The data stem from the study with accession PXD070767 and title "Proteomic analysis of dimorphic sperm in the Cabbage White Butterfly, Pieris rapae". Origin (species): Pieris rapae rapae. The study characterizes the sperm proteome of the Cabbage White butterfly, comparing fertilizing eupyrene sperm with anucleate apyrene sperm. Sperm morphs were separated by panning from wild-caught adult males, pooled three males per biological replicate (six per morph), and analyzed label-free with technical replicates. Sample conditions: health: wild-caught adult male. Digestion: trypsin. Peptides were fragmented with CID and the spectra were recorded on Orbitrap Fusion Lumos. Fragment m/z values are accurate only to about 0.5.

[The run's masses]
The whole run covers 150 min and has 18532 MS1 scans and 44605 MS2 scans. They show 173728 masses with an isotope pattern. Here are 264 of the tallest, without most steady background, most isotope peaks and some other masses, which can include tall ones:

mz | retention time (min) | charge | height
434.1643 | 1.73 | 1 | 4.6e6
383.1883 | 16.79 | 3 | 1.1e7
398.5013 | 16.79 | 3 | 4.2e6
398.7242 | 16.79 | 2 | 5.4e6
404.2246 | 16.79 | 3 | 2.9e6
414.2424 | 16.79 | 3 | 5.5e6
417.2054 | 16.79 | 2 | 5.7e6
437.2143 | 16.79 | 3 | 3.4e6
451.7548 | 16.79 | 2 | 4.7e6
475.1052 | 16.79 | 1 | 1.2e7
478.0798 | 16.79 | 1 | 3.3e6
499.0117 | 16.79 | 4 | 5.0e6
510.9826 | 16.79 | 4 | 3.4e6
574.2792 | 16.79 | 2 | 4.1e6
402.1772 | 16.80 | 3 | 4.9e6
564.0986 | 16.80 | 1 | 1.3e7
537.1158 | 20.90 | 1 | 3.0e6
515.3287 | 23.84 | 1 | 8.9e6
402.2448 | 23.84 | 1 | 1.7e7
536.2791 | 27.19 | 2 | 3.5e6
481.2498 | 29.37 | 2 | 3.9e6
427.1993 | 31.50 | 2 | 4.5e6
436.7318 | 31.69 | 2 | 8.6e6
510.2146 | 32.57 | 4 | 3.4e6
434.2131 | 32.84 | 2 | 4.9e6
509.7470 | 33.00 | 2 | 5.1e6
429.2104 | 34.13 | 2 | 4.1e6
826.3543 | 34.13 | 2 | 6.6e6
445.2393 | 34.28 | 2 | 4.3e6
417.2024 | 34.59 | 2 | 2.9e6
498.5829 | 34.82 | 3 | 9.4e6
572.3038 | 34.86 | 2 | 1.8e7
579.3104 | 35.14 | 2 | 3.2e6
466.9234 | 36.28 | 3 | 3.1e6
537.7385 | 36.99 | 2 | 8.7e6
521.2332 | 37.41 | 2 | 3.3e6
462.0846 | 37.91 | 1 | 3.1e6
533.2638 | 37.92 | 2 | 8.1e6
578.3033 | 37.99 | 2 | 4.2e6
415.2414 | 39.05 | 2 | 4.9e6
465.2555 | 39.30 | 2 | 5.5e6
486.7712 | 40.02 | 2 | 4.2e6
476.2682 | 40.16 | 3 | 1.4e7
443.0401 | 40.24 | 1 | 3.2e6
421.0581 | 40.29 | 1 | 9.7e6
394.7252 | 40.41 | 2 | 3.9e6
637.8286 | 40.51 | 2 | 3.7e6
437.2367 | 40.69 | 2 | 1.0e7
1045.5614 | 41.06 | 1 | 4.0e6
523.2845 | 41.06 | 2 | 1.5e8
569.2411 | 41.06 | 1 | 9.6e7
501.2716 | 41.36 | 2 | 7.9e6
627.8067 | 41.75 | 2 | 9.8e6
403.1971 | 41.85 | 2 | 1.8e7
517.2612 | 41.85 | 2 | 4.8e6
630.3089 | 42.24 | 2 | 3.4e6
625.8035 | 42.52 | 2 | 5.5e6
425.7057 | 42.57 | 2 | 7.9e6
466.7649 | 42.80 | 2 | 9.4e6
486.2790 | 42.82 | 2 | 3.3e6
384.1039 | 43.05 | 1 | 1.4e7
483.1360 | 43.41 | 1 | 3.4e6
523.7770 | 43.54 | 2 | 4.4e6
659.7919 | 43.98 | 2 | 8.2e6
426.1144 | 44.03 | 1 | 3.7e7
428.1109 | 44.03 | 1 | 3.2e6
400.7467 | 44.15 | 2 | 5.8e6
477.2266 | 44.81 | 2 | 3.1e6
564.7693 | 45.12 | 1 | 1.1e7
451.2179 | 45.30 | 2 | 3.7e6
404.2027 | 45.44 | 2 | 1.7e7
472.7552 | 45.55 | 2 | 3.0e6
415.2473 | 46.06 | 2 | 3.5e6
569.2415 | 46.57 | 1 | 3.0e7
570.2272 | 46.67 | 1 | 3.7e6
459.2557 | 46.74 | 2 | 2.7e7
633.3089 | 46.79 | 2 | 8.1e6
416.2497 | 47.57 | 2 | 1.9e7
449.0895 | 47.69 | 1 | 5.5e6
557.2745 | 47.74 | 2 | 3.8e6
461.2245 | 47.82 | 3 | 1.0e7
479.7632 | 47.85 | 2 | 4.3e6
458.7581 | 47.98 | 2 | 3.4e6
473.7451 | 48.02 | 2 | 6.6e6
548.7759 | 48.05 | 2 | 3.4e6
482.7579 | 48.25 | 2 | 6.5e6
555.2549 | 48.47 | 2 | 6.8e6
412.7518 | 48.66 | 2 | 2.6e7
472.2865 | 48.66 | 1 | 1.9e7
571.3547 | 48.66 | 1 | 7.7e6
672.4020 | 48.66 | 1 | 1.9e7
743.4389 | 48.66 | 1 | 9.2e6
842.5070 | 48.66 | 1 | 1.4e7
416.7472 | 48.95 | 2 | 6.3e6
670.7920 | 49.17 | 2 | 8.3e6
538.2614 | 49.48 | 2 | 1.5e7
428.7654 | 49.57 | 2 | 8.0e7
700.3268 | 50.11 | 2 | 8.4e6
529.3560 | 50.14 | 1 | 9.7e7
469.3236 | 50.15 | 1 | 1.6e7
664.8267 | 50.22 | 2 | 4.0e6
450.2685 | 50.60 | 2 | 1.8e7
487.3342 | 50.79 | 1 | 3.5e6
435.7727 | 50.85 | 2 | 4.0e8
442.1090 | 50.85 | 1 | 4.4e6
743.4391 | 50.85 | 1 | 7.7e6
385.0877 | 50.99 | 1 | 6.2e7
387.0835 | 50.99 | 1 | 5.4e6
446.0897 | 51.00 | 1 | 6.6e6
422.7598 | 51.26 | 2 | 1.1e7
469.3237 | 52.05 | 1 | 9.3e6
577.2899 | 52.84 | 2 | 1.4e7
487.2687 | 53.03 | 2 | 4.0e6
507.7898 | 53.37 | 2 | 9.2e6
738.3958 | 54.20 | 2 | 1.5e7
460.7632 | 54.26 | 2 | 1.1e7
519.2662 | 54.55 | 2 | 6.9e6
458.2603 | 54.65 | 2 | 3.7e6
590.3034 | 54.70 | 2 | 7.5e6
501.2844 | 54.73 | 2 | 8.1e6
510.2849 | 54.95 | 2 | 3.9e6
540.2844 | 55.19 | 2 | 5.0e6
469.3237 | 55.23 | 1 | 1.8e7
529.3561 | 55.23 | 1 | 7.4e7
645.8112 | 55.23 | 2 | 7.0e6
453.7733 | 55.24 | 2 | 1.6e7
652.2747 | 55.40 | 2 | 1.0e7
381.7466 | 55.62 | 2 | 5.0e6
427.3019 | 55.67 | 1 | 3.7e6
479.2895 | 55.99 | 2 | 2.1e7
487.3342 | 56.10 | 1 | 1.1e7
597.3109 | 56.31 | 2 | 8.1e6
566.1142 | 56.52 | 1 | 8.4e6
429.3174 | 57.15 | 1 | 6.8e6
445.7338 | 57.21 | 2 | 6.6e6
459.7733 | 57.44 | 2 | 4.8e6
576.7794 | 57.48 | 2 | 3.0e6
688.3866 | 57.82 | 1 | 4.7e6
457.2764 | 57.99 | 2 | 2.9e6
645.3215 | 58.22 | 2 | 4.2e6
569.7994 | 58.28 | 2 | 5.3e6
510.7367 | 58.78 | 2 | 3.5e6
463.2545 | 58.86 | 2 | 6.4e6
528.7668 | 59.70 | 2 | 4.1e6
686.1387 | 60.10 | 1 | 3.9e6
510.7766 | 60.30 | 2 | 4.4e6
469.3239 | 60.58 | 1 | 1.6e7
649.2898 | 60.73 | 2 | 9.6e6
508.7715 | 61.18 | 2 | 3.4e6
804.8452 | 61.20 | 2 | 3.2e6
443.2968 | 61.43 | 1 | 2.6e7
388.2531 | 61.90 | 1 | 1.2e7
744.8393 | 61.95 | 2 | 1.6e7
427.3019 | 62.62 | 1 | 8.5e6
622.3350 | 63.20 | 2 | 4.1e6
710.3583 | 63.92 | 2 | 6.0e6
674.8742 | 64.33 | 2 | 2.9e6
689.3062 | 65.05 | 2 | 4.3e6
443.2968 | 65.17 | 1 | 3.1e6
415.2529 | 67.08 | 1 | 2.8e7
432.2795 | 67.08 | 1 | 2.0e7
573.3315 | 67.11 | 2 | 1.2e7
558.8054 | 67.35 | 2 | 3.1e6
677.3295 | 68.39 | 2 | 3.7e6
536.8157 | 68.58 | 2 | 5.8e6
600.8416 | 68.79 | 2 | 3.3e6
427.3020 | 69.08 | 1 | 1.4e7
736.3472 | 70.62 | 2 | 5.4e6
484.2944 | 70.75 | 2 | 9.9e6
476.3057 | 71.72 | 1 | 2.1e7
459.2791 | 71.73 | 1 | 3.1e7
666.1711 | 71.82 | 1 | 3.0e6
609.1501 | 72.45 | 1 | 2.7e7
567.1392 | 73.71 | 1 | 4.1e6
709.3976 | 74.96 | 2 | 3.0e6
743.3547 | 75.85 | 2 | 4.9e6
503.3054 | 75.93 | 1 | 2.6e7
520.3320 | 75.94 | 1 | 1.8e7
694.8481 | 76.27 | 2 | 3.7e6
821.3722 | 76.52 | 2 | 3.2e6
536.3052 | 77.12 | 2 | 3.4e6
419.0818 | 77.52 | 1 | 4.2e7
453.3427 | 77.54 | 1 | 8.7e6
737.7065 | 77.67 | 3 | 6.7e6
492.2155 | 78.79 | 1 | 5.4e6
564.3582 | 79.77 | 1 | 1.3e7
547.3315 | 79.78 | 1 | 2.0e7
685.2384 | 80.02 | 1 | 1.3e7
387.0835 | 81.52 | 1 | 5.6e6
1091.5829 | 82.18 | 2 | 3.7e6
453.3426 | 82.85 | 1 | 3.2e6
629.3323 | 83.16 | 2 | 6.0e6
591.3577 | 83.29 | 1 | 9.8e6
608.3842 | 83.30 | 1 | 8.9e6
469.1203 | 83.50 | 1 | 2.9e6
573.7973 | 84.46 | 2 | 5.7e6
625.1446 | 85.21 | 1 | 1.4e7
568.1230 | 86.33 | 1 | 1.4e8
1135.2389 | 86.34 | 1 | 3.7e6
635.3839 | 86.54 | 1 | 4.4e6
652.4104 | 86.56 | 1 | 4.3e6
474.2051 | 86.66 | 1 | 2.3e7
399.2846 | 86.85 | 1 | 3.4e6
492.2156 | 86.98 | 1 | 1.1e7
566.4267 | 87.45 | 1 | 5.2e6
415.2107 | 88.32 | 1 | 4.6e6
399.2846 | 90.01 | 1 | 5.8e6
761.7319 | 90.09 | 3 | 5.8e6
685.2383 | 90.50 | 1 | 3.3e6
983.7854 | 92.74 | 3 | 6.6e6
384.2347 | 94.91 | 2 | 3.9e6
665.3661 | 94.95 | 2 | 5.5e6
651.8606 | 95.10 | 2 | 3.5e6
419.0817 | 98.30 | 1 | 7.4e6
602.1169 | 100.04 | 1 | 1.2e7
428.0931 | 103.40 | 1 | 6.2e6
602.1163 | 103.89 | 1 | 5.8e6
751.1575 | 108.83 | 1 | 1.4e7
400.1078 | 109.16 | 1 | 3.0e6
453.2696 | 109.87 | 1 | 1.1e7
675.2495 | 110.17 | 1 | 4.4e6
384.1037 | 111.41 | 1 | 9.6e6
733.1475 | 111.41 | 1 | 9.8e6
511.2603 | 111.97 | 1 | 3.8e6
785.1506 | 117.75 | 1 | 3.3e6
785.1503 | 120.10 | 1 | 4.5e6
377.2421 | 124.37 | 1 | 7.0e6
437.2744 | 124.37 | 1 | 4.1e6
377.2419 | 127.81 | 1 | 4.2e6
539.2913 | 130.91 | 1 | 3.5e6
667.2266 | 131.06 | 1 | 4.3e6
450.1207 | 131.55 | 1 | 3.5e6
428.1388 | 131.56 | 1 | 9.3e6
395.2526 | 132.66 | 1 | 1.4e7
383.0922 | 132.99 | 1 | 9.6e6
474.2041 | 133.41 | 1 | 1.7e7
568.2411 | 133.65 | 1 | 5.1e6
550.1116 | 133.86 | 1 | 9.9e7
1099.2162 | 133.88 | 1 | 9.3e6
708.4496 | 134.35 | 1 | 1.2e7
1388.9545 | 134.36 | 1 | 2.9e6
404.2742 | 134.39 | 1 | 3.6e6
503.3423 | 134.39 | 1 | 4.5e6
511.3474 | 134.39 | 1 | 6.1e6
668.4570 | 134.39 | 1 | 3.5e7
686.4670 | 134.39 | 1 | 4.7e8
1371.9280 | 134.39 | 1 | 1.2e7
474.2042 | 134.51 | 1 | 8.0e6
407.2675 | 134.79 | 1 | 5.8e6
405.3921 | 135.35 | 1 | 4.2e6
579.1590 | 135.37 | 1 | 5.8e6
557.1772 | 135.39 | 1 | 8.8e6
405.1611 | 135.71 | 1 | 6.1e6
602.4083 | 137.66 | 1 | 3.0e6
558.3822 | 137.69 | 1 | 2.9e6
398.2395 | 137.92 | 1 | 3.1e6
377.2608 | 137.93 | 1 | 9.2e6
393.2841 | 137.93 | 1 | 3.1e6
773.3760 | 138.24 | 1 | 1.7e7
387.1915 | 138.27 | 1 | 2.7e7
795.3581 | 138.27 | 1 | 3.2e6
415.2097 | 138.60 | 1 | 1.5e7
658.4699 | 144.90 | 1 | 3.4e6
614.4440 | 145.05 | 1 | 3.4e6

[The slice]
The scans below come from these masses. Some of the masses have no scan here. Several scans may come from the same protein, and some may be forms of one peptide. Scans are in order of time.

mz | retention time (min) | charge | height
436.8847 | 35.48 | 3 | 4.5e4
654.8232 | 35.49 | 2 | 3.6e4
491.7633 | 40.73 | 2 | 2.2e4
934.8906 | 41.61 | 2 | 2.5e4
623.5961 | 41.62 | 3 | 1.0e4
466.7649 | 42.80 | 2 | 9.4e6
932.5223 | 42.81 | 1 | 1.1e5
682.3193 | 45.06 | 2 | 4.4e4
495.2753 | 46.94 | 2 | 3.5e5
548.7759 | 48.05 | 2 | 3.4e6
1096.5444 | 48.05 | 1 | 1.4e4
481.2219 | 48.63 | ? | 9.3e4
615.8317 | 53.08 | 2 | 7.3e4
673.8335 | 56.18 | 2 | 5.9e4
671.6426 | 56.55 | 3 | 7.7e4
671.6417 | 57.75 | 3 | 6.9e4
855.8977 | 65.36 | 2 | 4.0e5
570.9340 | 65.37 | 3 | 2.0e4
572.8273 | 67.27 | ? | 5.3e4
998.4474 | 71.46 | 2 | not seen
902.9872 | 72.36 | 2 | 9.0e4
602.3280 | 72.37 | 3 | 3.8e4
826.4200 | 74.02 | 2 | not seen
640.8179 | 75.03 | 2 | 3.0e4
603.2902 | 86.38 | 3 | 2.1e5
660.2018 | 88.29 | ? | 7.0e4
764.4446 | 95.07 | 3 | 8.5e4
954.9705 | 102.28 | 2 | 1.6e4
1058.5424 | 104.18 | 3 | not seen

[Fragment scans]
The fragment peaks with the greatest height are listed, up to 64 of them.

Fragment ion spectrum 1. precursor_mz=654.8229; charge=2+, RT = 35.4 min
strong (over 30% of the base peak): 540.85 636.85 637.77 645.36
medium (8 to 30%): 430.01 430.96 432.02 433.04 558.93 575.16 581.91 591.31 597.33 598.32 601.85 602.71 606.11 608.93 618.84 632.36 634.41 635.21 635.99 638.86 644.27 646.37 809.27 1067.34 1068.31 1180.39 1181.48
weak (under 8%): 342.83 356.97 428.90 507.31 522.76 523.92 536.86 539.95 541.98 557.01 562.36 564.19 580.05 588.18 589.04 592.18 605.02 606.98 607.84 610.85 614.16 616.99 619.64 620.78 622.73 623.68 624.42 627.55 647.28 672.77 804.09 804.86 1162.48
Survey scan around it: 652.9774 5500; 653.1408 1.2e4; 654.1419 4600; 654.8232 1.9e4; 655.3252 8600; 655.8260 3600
Putative peptide: KLEEFSGANADK [0.98]
Source protein: Thioredoxin (PIBRA_LOCUS13207, A0A9P0TT39, Pieris brassicae)
Peak annotations:
430.01	y4-NH3
575.16	y6
581.91	b11 2+ or y11-H2O 2+
644.27	y7-H2O
645.36	parent-H2O 2+
809.27	y8
1067.34	y10
1068.31	y10 iso1
1180.39	y11

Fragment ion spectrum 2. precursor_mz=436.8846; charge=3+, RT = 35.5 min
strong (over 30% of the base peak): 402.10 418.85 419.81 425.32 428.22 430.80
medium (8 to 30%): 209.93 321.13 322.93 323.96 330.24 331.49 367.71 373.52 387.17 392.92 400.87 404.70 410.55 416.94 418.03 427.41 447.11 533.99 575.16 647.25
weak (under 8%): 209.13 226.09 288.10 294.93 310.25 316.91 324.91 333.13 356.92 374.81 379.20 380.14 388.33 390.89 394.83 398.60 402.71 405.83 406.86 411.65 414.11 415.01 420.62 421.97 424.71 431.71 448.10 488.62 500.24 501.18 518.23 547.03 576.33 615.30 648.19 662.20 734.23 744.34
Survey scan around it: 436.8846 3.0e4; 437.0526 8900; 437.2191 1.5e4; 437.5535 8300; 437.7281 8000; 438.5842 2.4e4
Putative peptide: KLEEFSGANADK [0.99]
Source protein: Thioredoxin (PIBRA_LOCUS13207, A0A9P0TT39, Pieris brassicae)
Peak annotations:
288.10	y6 2+
331.49	y7 2+
333.13	y3
367.71	b6 2+
387.17	b7-H2O 2+
430.80	parent-H2O 3+
447.11	y4
518.23	y5
533.99	y10 2+
575.16	y6
576.33	y6 iso1
647.25	b5
648.19	b5 iso1
662.20	y7
734.23	b6

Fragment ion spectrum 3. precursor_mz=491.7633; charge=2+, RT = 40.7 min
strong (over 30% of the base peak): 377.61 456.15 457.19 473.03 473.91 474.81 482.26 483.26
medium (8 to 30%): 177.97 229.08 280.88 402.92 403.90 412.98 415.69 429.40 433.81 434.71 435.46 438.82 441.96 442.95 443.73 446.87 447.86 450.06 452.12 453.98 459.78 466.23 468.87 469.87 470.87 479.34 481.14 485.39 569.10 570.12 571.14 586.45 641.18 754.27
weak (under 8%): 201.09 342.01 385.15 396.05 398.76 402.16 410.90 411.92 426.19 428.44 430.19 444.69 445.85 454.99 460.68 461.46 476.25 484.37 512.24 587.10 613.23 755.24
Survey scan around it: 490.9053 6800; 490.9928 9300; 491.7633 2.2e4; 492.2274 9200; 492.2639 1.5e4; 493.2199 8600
Putative peptide: LDIEVHEK [0.50]; else other [0.50]
Source protein: Fibrinogen C-terminal domain-containing protein (PIBRA_LOCUS14281, A0A9P0TW94, Pieris brassicae), if the peptide is right
Peak annotations:
201.09	a2
229.08	b2
342.01	b3
377.61	y6 2+
396.05	y3-NH3
412.98	y3
482.26	parent-H2O 2+
512.24	y4
641.18	y5
754.27	y6
755.24	y6 iso1

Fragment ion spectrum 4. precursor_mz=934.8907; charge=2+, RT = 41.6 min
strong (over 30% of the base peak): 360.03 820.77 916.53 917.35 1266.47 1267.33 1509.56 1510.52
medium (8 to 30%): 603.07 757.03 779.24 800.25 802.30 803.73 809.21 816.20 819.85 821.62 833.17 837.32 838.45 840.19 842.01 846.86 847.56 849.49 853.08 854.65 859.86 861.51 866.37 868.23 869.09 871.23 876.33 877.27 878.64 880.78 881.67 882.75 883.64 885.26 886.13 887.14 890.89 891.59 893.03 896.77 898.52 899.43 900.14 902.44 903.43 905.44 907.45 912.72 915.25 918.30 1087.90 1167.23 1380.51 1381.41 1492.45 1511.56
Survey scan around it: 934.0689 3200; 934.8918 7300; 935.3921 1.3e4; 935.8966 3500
Putative peptide: VSYESSRDENVNEPDE [0.95]
Source protein: Seminal fluid protein, trypsin-like serine protease domain (A0A220K8M8, Pieris rapae)
Peak annotations:
360.03	y3
603.07	y5
809.21	b7
816.20	y7
842.01	y14 2+
885.26	y15 2+
1167.23	b10
1266.47	b11
1267.33	b11 iso1
1380.51	b12
1492.45	b13-NH3
1509.56	b13
1510.52	b13 iso1

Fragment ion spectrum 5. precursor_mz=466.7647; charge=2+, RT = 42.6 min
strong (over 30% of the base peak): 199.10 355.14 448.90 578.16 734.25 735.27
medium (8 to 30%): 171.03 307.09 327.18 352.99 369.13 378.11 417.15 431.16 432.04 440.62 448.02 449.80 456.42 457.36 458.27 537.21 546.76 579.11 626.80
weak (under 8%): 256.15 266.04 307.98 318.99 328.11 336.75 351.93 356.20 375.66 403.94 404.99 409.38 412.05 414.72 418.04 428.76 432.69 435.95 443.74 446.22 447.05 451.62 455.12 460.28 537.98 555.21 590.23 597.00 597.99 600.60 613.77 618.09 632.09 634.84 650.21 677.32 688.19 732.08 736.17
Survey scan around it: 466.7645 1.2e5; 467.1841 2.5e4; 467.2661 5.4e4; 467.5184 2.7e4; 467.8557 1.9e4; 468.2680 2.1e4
Putative peptide: VVGVISAC[+57.0215]K [0.99]
Source protein: Seminal fluid protein, trypsin-like serine protease domain (A0A220K8M8, Pieris rapae)
Peak annotations:
171.03	a2
199.10	b2
256.15	b3
307.09	y2
327.18	a4
355.14	b4
356.20	b4 iso1
378.11	y3
417.15	y8 2+
537.21	b6-H2O
555.21	b6
578.16	y5
579.11	y5 iso1
677.32	y6
734.25	y7
735.27	y7 iso1

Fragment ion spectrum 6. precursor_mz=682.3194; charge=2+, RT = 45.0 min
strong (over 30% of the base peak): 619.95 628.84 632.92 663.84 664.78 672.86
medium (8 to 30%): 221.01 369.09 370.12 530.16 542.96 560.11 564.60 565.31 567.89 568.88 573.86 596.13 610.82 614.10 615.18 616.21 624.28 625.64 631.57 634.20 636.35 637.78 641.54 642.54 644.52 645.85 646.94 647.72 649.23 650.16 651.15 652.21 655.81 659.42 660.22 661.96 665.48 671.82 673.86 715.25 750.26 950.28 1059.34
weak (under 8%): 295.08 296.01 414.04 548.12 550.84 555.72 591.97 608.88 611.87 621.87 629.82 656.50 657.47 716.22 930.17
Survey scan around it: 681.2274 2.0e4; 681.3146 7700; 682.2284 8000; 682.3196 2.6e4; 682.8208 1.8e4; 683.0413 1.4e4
Putative peptide: AGATIEATTNESQA [0.99]
Source protein: CSD domain-containing protein (PIBRA_LOCUS13956, A0A9P0TYZ0, Pieris brassicae)
Peak annotations:
414.04	b5
530.16	y5-H2O
548.12	y5
596.13	b7-H2O
614.10	b7
649.23	y6
650.16	y6 iso1
672.86	parent-H2O 2+
715.25	b8
716.22	b8 iso1
750.26	y7
950.28	y9
1059.34	b11

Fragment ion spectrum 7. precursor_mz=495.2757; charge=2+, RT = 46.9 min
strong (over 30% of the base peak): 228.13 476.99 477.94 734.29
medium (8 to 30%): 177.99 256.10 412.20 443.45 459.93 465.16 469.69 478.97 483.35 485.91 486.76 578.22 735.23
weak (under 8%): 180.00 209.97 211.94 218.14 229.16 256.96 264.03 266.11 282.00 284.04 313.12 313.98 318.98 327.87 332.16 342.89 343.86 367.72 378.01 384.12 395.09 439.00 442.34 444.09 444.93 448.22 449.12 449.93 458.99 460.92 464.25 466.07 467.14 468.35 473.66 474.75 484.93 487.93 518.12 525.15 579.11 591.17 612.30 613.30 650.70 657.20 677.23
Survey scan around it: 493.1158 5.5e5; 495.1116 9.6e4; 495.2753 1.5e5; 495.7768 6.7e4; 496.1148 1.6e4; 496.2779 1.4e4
Compared with scan 5, the neutral mass is about 57.02 Da heavier. The peaks in common include that scan's y5, y6 and y7. Moved by the same mass: scan 5's b2 to 256.10, b3 to 313.12, b4 to 412.20, b6 to 612.30.
Putative peptide: [+57.0215]-VVGVISAC[+57.0215]K [0.70]; else other [0.30]
Source protein: Seminal fluid protein, trypsin-like serine protease domain (A0A220K8M8, Pieris rapae), if the peptide is right
Peak annotations:
228.13	a2
256.10	b2
313.12	b3
412.20	b4
465.16	y4
578.22	y5
579.11	y5 iso1
612.30	b6
613.30	b6 iso1
677.23	y6
734.29	y7
735.23	y7 iso1

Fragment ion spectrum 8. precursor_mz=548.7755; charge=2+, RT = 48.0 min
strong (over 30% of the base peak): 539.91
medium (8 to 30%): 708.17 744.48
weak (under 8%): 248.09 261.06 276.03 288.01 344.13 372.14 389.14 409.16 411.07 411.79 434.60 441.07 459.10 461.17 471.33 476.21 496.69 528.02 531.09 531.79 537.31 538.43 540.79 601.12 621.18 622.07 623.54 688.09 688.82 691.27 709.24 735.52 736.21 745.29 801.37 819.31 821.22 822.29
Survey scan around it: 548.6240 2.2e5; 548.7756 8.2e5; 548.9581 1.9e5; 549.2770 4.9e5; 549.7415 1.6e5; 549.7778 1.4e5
Putative peptide: QFISC[+57.0215]SINK [0.98]
Source protein: Seminal fluid protein, trypsin-like serine protease domain (A0A220K8M8, Pieris rapae)
Peak annotations:
261.06	y2
372.14	b3-NH3
411.07	y7 2+
459.10	b4-NH3
461.17	y4
539.91	parent-H2O 2+
621.18	y5
622.07	y5 iso1
708.17	y6
709.24	y6 iso1
821.22	y7
822.29	y7 iso1

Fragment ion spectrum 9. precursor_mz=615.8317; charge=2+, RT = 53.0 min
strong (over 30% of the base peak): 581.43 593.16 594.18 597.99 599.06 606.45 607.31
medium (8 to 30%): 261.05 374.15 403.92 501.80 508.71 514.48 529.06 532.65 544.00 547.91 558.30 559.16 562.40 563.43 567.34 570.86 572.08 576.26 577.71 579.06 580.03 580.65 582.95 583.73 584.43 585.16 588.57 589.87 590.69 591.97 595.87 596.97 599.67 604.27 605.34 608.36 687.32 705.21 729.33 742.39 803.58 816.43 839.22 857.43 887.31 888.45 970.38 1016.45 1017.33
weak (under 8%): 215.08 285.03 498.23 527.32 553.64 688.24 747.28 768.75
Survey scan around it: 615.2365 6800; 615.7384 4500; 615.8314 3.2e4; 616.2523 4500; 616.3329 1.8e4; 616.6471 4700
Putative peptide: LTEAEEAIINK [0.99]
Source protein: 40S ribosomal protein S8 (PIBRA_LOCUS1949, A0A9P0T464, Pieris brassicae)
Peak annotations:
215.08	b2
261.05	y2
374.15	y3
527.32	b5-NH3
558.30	y5
606.45	parent-H2O 2+
687.32	y6
816.43	y7
857.43	b8
887.31	y8
970.38	b9
1016.45	y9
1017.33	y9 iso1

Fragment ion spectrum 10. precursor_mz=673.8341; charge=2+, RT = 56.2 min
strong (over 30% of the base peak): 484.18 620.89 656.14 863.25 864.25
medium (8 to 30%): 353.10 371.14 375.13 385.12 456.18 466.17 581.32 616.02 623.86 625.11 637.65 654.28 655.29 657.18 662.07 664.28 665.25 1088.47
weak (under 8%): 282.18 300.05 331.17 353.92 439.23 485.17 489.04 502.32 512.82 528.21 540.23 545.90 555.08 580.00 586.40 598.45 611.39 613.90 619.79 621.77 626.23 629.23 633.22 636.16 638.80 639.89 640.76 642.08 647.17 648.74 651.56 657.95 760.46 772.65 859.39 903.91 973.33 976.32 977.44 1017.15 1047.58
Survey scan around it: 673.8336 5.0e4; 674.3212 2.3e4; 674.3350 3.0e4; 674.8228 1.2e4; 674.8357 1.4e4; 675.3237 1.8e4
Putative peptide: EAVAIPSVSC[+57.0215]DAK [0.90]
Source protein: Peptidase M20 dimerisation domain-containing protein (PMACD_LOCUS12576, A0A821VXB5, Pieris macdunnoughi)
Peak annotations:
282.18	b3-H2O
300.05	b3
353.10	b4-H2O
353.92	b4-H2O iso1
371.14	b4
456.18	a5
466.17	b5-H2O
484.18	b5
485.17	b5 iso1
581.32	b6
662.07	y6-NH3
863.25	y8
864.25	y8 iso1
976.32	y9
977.44	y9 iso1

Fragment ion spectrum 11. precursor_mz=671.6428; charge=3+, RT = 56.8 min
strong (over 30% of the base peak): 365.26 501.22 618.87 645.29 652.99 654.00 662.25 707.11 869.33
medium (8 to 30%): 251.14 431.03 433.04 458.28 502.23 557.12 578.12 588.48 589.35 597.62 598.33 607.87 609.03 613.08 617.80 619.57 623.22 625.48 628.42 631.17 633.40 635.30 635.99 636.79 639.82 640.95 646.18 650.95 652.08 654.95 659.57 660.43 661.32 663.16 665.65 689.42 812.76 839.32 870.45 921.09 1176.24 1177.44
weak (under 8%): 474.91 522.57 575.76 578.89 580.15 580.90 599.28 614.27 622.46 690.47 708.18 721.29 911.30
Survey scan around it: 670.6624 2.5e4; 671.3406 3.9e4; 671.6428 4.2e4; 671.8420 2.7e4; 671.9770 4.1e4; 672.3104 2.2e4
Putative peptide: QFISC[+57.0215]SINKDIEENC[+57.0215]R [0.99]
Source protein: Seminal fluid protein, trypsin-like serine protease domain (A0A220K8M8, Pieris rapae)
Peak annotations:
431.03	y3-H2O or y10 3+
578.12	y4
589.35	y9 2+
597.62	b10 2+
635.99	b5
654.00	b11 2+
665.65	parent-H2O 3+
689.42	y11 2+
707.11	y5
708.18	y5 iso1
812.76	y13 2+
869.33	y14 2+
1177.44	y9

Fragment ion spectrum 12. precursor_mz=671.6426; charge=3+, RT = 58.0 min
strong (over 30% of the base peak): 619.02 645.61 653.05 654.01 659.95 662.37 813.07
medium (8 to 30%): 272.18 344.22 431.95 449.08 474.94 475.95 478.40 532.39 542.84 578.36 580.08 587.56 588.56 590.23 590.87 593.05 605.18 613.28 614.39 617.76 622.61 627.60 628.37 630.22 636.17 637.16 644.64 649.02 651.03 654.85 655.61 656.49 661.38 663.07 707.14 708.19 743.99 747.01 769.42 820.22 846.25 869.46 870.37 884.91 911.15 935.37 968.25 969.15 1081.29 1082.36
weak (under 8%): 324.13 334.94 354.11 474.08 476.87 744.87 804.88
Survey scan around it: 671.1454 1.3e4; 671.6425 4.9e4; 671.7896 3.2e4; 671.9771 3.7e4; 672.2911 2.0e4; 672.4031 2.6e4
The same precursor as scan 11. The peaks in common include scan 11's b5, b11 2+, y5, y13 2+ and y14 2+.
Putative peptide: QFISC[+57.0215]SINKDIEENC[+57.0215]R [0.99]
Source protein: Seminal fluid protein, trypsin-like serine protease domain (A0A220K8M8, Pieris rapae)
Peak annotations:
334.94	y2
354.11	y5 2+
449.08	y3
475.95	b8 2+ or b4
532.39	y8 2+
636.17	b5
645.61	y10 2+
654.01	b11 2+
707.14	y5
708.19	y5 iso1
769.42	y12 2+
813.07	y13 2+
820.22	y6
869.46	y14 2+
935.37	y7

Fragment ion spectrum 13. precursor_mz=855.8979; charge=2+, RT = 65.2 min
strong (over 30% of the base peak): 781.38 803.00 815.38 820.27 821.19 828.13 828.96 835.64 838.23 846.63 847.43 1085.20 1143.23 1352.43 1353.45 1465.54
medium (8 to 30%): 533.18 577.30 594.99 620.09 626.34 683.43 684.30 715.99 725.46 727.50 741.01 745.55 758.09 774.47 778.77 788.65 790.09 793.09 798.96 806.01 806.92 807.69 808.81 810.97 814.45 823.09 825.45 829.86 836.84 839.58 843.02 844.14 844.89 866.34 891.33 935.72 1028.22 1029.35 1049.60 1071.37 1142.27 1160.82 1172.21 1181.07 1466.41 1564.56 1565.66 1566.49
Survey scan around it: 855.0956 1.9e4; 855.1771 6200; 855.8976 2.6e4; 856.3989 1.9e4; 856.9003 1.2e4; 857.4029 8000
Putative peptide: [-17.0265]-QGGFC[+57.0215]ENDHGGPLLVK [0.99]
Source protein: Seminal fluid protein, trypsin-like serine protease domain (A0A220K8M8, Pieris rapae)
Peak annotations:
533.18	b5
626.34	y6
683.43	y7
758.09	b7-H2O
820.27	y8
846.63	parent-H2O 2+
891.33	b8
1028.22	b9
1029.35	b9 iso1
1049.60	y10
1085.20	b10
1142.27	b11
1352.43	b13
1353.45	b13 iso1
1465.54	b14
1466.41	b14 iso1
1564.56	b15
1565.66	b15 iso1

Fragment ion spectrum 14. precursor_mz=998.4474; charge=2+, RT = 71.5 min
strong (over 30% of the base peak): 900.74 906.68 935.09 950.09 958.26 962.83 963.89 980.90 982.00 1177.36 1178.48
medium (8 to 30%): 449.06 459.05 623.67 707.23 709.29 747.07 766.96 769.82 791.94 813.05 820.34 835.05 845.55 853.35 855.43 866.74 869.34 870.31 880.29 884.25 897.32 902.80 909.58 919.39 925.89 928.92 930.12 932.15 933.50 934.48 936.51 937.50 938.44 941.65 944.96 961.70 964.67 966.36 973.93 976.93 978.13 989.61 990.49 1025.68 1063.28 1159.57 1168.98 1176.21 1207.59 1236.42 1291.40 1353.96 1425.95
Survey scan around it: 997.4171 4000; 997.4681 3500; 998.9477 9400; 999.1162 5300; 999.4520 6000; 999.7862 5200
Relative to scan 12, this peptide measures about 17.03 Da lighter. Shared peaks include scan 12's y3, y5, y6, y7 and y14 2+.
Putative peptide: [-17.0265]-QFISC[+57.0215]SINKDIEENC[+57.0215]R [0.99]
Source protein: Seminal fluid protein, trypsin-like serine protease domain (A0A220K8M8, Pieris rapae)
Peak annotations:
449.06	y3
459.05	b4
707.23	y5
820.34	y6
869.34	y14 2+
935.09	y7
989.61	parent-H2O 2+
1063.28	y8
1176.21	b10
1177.36	y9

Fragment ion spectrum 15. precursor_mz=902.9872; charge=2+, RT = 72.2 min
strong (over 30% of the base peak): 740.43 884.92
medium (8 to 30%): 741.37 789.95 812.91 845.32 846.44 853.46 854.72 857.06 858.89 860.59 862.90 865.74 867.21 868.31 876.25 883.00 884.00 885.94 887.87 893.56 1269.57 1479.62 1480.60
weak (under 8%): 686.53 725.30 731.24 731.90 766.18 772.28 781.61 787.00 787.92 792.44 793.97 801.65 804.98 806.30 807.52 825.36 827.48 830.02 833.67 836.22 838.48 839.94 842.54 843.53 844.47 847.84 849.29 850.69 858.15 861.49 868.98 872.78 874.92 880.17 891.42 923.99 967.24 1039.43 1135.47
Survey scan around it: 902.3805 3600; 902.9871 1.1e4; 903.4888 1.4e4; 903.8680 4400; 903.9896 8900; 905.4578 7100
Putative peptide: LIVPITETNVAYNTEK [0.90]
Source protein: SHSP domain-containing protein (PIBRA_LOCUS1501, A0A9P0SVZ3, Pieris brassicae)
Peak annotations:
725.30	y6
740.43	y13 2+
789.95	y14 2+
806.30	y7-H2O
849.29	b8-H2O
867.21	b8
1039.43	y9
1269.57	y11
1479.62	y13
1480.60	y13 iso1

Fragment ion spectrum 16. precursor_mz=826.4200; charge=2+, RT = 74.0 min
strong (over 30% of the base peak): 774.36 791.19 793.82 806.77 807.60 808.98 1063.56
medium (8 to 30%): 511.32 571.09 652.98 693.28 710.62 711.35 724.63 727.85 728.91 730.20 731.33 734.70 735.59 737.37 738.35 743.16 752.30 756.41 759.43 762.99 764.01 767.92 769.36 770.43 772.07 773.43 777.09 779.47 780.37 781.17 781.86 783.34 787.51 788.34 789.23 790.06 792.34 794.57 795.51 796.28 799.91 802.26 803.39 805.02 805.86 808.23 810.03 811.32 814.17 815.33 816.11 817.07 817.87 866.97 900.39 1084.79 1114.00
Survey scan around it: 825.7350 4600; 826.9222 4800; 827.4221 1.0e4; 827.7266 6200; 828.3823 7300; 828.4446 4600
Putative peptide: SGSPFIYINNPVESK [0.90]
Source protein: Uncharacterized protein (PMACD_LOCUS6101, A0A821RE98, Pieris macdunnoughi)
Peak annotations:
752.30	b7
787.51	y7
788.34	y7 iso1
900.39	y8
1063.56	y9

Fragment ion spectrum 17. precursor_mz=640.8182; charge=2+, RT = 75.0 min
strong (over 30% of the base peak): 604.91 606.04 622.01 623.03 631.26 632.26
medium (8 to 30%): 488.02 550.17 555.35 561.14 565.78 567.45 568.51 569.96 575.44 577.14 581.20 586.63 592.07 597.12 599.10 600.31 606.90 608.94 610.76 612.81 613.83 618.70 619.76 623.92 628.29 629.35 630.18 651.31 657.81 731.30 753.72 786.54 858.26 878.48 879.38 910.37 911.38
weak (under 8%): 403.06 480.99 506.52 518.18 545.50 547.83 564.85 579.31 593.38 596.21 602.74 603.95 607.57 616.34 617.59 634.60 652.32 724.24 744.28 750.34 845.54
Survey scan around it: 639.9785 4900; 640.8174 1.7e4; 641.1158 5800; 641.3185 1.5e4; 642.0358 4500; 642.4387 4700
Putative peptide: AADLC[+57.0215]VTFLDR [0.99]
Source protein: Nucleoside phosphorylase domain-containing protein (PIBRA_LOCUS6461, A0A9P0TJW8, Pieris brassicae)
Peak annotations:
403.06	y3
550.17	y4
569.96	y9 2+
651.31	y5
652.32	y5 iso1
731.30	b7
750.34	y6
878.48	b8
910.37	y7
911.38	y7 iso1

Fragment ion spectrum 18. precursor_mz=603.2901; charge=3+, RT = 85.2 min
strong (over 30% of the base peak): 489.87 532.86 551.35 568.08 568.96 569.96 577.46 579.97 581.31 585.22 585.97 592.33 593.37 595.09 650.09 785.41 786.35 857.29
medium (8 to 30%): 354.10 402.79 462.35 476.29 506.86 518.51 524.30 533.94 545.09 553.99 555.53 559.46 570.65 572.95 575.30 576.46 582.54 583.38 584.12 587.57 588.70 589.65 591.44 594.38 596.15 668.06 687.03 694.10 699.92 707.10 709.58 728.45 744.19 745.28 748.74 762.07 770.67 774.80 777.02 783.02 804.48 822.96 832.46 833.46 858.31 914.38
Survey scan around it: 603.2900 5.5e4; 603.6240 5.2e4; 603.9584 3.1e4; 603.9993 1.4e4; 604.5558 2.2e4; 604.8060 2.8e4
Putative peptide: THNC[+57.0215]HGPFLYTSVFK [0.99]
Source protein: Seminal fluid protein, trypsin-like serine protease domain (A0A220K8M8, Pieris rapae)
Peak annotations:
354.10	b6 2+
402.79	b7 2+
476.29	b8 2+
532.86	b9 2+
551.35	y9 2+
579.97	y10 2+
581.31	y5
650.09	b5
707.10	b6
728.45	y12 2+
744.19	y6
785.41	y13 2+
857.29	y7
858.31	y7 iso1

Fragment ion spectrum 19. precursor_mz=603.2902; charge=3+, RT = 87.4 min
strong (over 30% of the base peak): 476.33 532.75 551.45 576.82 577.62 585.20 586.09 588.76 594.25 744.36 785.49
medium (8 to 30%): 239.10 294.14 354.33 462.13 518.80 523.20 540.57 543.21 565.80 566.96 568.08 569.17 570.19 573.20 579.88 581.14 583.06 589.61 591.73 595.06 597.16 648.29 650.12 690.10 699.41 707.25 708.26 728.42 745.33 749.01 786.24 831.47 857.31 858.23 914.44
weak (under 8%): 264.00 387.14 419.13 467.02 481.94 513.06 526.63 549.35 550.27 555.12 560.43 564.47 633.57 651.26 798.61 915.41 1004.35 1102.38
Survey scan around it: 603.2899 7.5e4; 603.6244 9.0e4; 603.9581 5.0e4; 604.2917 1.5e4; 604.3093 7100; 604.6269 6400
Same precursor as scan 18, but 2 min later. Recurring here: scan 18's b9 2+, y5, y6, y7, y9 2+, y10 2+, y12 2+ and y13 2+.
Putative peptide: THNC[+57.0215]HGPFLYTSVFK [0.99]
Source protein: Seminal fluid protein, trypsin-like serine protease domain (A0A220K8M8, Pieris rapae)
Peak annotations:
239.10	b2
294.14	y2
354.33	b6 2+
462.13	y4-H2O
476.33	b8 2+
513.06	b4
532.75	b9 2+
551.45	y9 2+
579.88	y10 2+
581.14	y5
648.29	y11 2+
650.12	b5
651.26	b5 iso1
690.10	b6-NH3
699.41	b12-H2O 2+
707.25	b6
728.42	y12 2+
744.36	y6
745.33	y6 iso1
785.49	y13 2+
831.47	b14 2+
857.31	y7
858.23	y7 iso1
1004.35	y8

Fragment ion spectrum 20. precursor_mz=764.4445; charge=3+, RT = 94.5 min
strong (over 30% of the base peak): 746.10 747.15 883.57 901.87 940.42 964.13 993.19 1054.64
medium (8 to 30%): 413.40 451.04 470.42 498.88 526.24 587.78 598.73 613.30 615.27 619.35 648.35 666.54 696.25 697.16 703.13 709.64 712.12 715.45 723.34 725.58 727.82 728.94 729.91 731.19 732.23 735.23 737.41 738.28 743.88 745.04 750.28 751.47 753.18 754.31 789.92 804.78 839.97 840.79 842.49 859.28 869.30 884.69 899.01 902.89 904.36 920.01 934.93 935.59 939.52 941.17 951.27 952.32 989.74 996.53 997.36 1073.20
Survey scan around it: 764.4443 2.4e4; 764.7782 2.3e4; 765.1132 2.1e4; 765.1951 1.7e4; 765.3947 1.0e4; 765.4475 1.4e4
Putative peptide: ALEVLSTKPQEVGPQVIELLK [0.99]
Source protein: Uncharacterized protein (PIBRA_LOCUS11282, A0A9P0TPC9, Pieris brassicae)
Peak annotations:
470.42	b9 2+ or y8 2+
526.24	b5
598.73	b11 2+
613.30	b6
615.27	y5
648.35	b12 2+
725.58	y13 2+ or b14 2+
839.97	y15 2+
842.49	y7 or b8
883.57	y16 2+
939.52	y8 or b9
940.42	y17 2+
989.74	y18 2+
996.53	y9
1073.20	b20 2+

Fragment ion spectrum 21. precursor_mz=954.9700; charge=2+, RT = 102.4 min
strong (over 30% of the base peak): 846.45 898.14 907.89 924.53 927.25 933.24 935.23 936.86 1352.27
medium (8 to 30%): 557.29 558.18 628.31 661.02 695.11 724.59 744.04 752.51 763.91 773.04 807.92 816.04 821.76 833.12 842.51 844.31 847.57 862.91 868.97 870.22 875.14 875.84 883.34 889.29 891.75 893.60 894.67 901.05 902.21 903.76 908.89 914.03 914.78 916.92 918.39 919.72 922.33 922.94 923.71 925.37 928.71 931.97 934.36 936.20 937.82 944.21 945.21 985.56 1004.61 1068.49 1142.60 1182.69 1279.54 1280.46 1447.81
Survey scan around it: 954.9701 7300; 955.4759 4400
Putative peptide: IMESPAFFELDAPVWR at M+1 [0.35]; else other [0.65]
Source protein: Pyruvate dehydrogenase E1 component subunit beta (PIBRA_LOCUS2382, A0A9P0T1E3, Pieris brassicae), if the peptide is right
Peak annotations:
557.29	y4
628.31	y5
724.59	y12 2+
898.14	y15 2+
985.56	y8
1279.54	y10
1280.46	y10 iso1
1447.81	y12

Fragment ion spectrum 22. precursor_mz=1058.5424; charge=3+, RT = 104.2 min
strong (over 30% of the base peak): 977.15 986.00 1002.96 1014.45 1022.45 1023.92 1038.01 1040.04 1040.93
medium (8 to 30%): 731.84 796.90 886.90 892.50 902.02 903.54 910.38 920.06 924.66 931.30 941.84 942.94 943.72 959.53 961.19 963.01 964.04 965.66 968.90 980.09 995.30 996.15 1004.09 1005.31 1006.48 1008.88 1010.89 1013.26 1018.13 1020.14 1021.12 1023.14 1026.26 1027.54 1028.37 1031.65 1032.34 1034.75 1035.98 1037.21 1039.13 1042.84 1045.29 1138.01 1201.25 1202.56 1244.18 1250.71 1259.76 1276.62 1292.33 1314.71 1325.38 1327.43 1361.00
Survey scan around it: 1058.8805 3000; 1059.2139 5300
Putative peptide: no reliable match

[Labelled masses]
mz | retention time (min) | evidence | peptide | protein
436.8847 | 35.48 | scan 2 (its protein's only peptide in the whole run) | KLEEFSGANADK | Thioredoxin (A0A9P0TT39) (rests on one peptide)
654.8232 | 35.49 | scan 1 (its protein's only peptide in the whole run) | KLEEFSGANADK | Thioredoxin (A0A9P0TT39) (rests on one peptide)
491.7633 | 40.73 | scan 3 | LDIEVHEK (uncertain) | Fibrinogen C-terminal domain-containing protein (A0A9P0TW94), if the peptide is right
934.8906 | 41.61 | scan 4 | VSYESSRDENVNEPDE | Seminal fluid protein, trypsin-like serine protease domain (A0A220K8M8)
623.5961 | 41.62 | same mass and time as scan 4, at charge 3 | VSYESSRDENVNEPDE | Seminal fluid protein, trypsin-like serine protease domain (A0A220K8M8)
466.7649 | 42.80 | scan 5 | VVGVISAC[+57.0215]K | Seminal fluid protein, trypsin-like serine protease domain (A0A220K8M8)
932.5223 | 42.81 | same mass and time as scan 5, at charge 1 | VVGVISAC[+57.0215]K | Seminal fluid protein, trypsin-like serine protease domain (A0A220K8M8)
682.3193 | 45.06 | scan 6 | AGATIEATTNESQA | CSD domain-containing protein (A0A9P0TYZ0)
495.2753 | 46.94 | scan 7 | [+57.0215]-VVGVISAC[+57.0215]K (uncertain) | Seminal fluid protein, trypsin-like serine protease domain (A0A220K8M8), if the peptide is right
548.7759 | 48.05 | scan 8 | QFISC[+57.0215]SINK | Seminal fluid protein, trypsin-like serine protease domain (A0A220K8M8)
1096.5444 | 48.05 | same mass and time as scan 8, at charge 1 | QFISC[+57.0215]SINK | Seminal fluid protein, trypsin-like serine protease domain (A0A220K8M8)
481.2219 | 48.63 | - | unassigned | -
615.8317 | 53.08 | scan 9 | LTEAEEAIINK | 40S ribosomal protein S8 (A0A9P0T464)
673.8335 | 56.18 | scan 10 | EAVAIPSVSC[+57.0215]DAK | Peptidase M20 dimerisation domain-containing protein (A0A821VXB5)
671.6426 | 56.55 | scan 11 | QFISC[+57.0215]SINKDIEENC[+57.0215]R | Seminal fluid protein, trypsin-like serine protease domain (A0A220K8M8)
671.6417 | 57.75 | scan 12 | QFISC[+57.0215]SINKDIEENC[+57.0215]R | Seminal fluid protein, trypsin-like serine protease domain (A0A220K8M8)
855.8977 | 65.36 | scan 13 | [-17.0265]-QGGFC[+57.0215]ENDHGGPLLVK | Seminal fluid protein, trypsin-like serine protease domain (A0A220K8M8)
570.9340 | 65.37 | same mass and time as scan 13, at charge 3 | [-17.0265]-QGGFC[+57.0215]ENDHGGPLLVK | Seminal fluid protein, trypsin-like serine protease domain (A0A220K8M8)
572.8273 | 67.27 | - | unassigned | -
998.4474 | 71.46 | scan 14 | [-17.0265]-QFISC[+57.0215]SINKDIEENC[+57.0215]R | Seminal fluid protein, trypsin-like serine protease domain (A0A220K8M8)
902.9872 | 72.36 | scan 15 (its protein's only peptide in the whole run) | LIVPITETNVAYNTEK | SHSP domain-containing protein (A0A9P0SVZ3) (rests on one peptide)
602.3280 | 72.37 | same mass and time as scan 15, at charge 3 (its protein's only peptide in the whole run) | LIVPITETNVAYNTEK | SHSP domain-containing protein (A0A9P0SVZ3) (rests on one peptide)
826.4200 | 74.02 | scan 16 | SGSPFIYINNPVESK | Uncharacterized protein (A0A821RE98)
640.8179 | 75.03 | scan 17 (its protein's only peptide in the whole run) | AADLC[+57.0215]VTFLDR | Nucleoside phosphorylase domain-containing protein (A0A9P0TJW8) (rests on one peptide)
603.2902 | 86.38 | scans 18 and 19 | THNC[+57.0215]HGPFLYTSVFK | Seminal fluid protein, trypsin-like serine protease domain (A0A220K8M8)
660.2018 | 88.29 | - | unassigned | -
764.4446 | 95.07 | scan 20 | ALEVLSTKPQEVGPQVIELLK | Uncharacterized protein (A0A9P0TPC9)
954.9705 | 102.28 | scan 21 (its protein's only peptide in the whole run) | IMESPAFFELDAPVWR at M+1 (only a guess) | Pyruvate dehydrogenase E1 component subunit beta (A0A9P0T1E3), if the peptide is right (rests on one peptide)
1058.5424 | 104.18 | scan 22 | unassigned | -

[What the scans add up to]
- Scans 4, 5, 8, 11, 12, 13, 14, 18 and 19: 6 peptides of Seminal fluid protein, trypsin-like serine protease domain (A0A220K8M8, Pieris rapae). These scans cover residues 342-357, 364-372, 377-391, 394-409 and 523-538 of its 538 residues. Scan 7 may belong here too.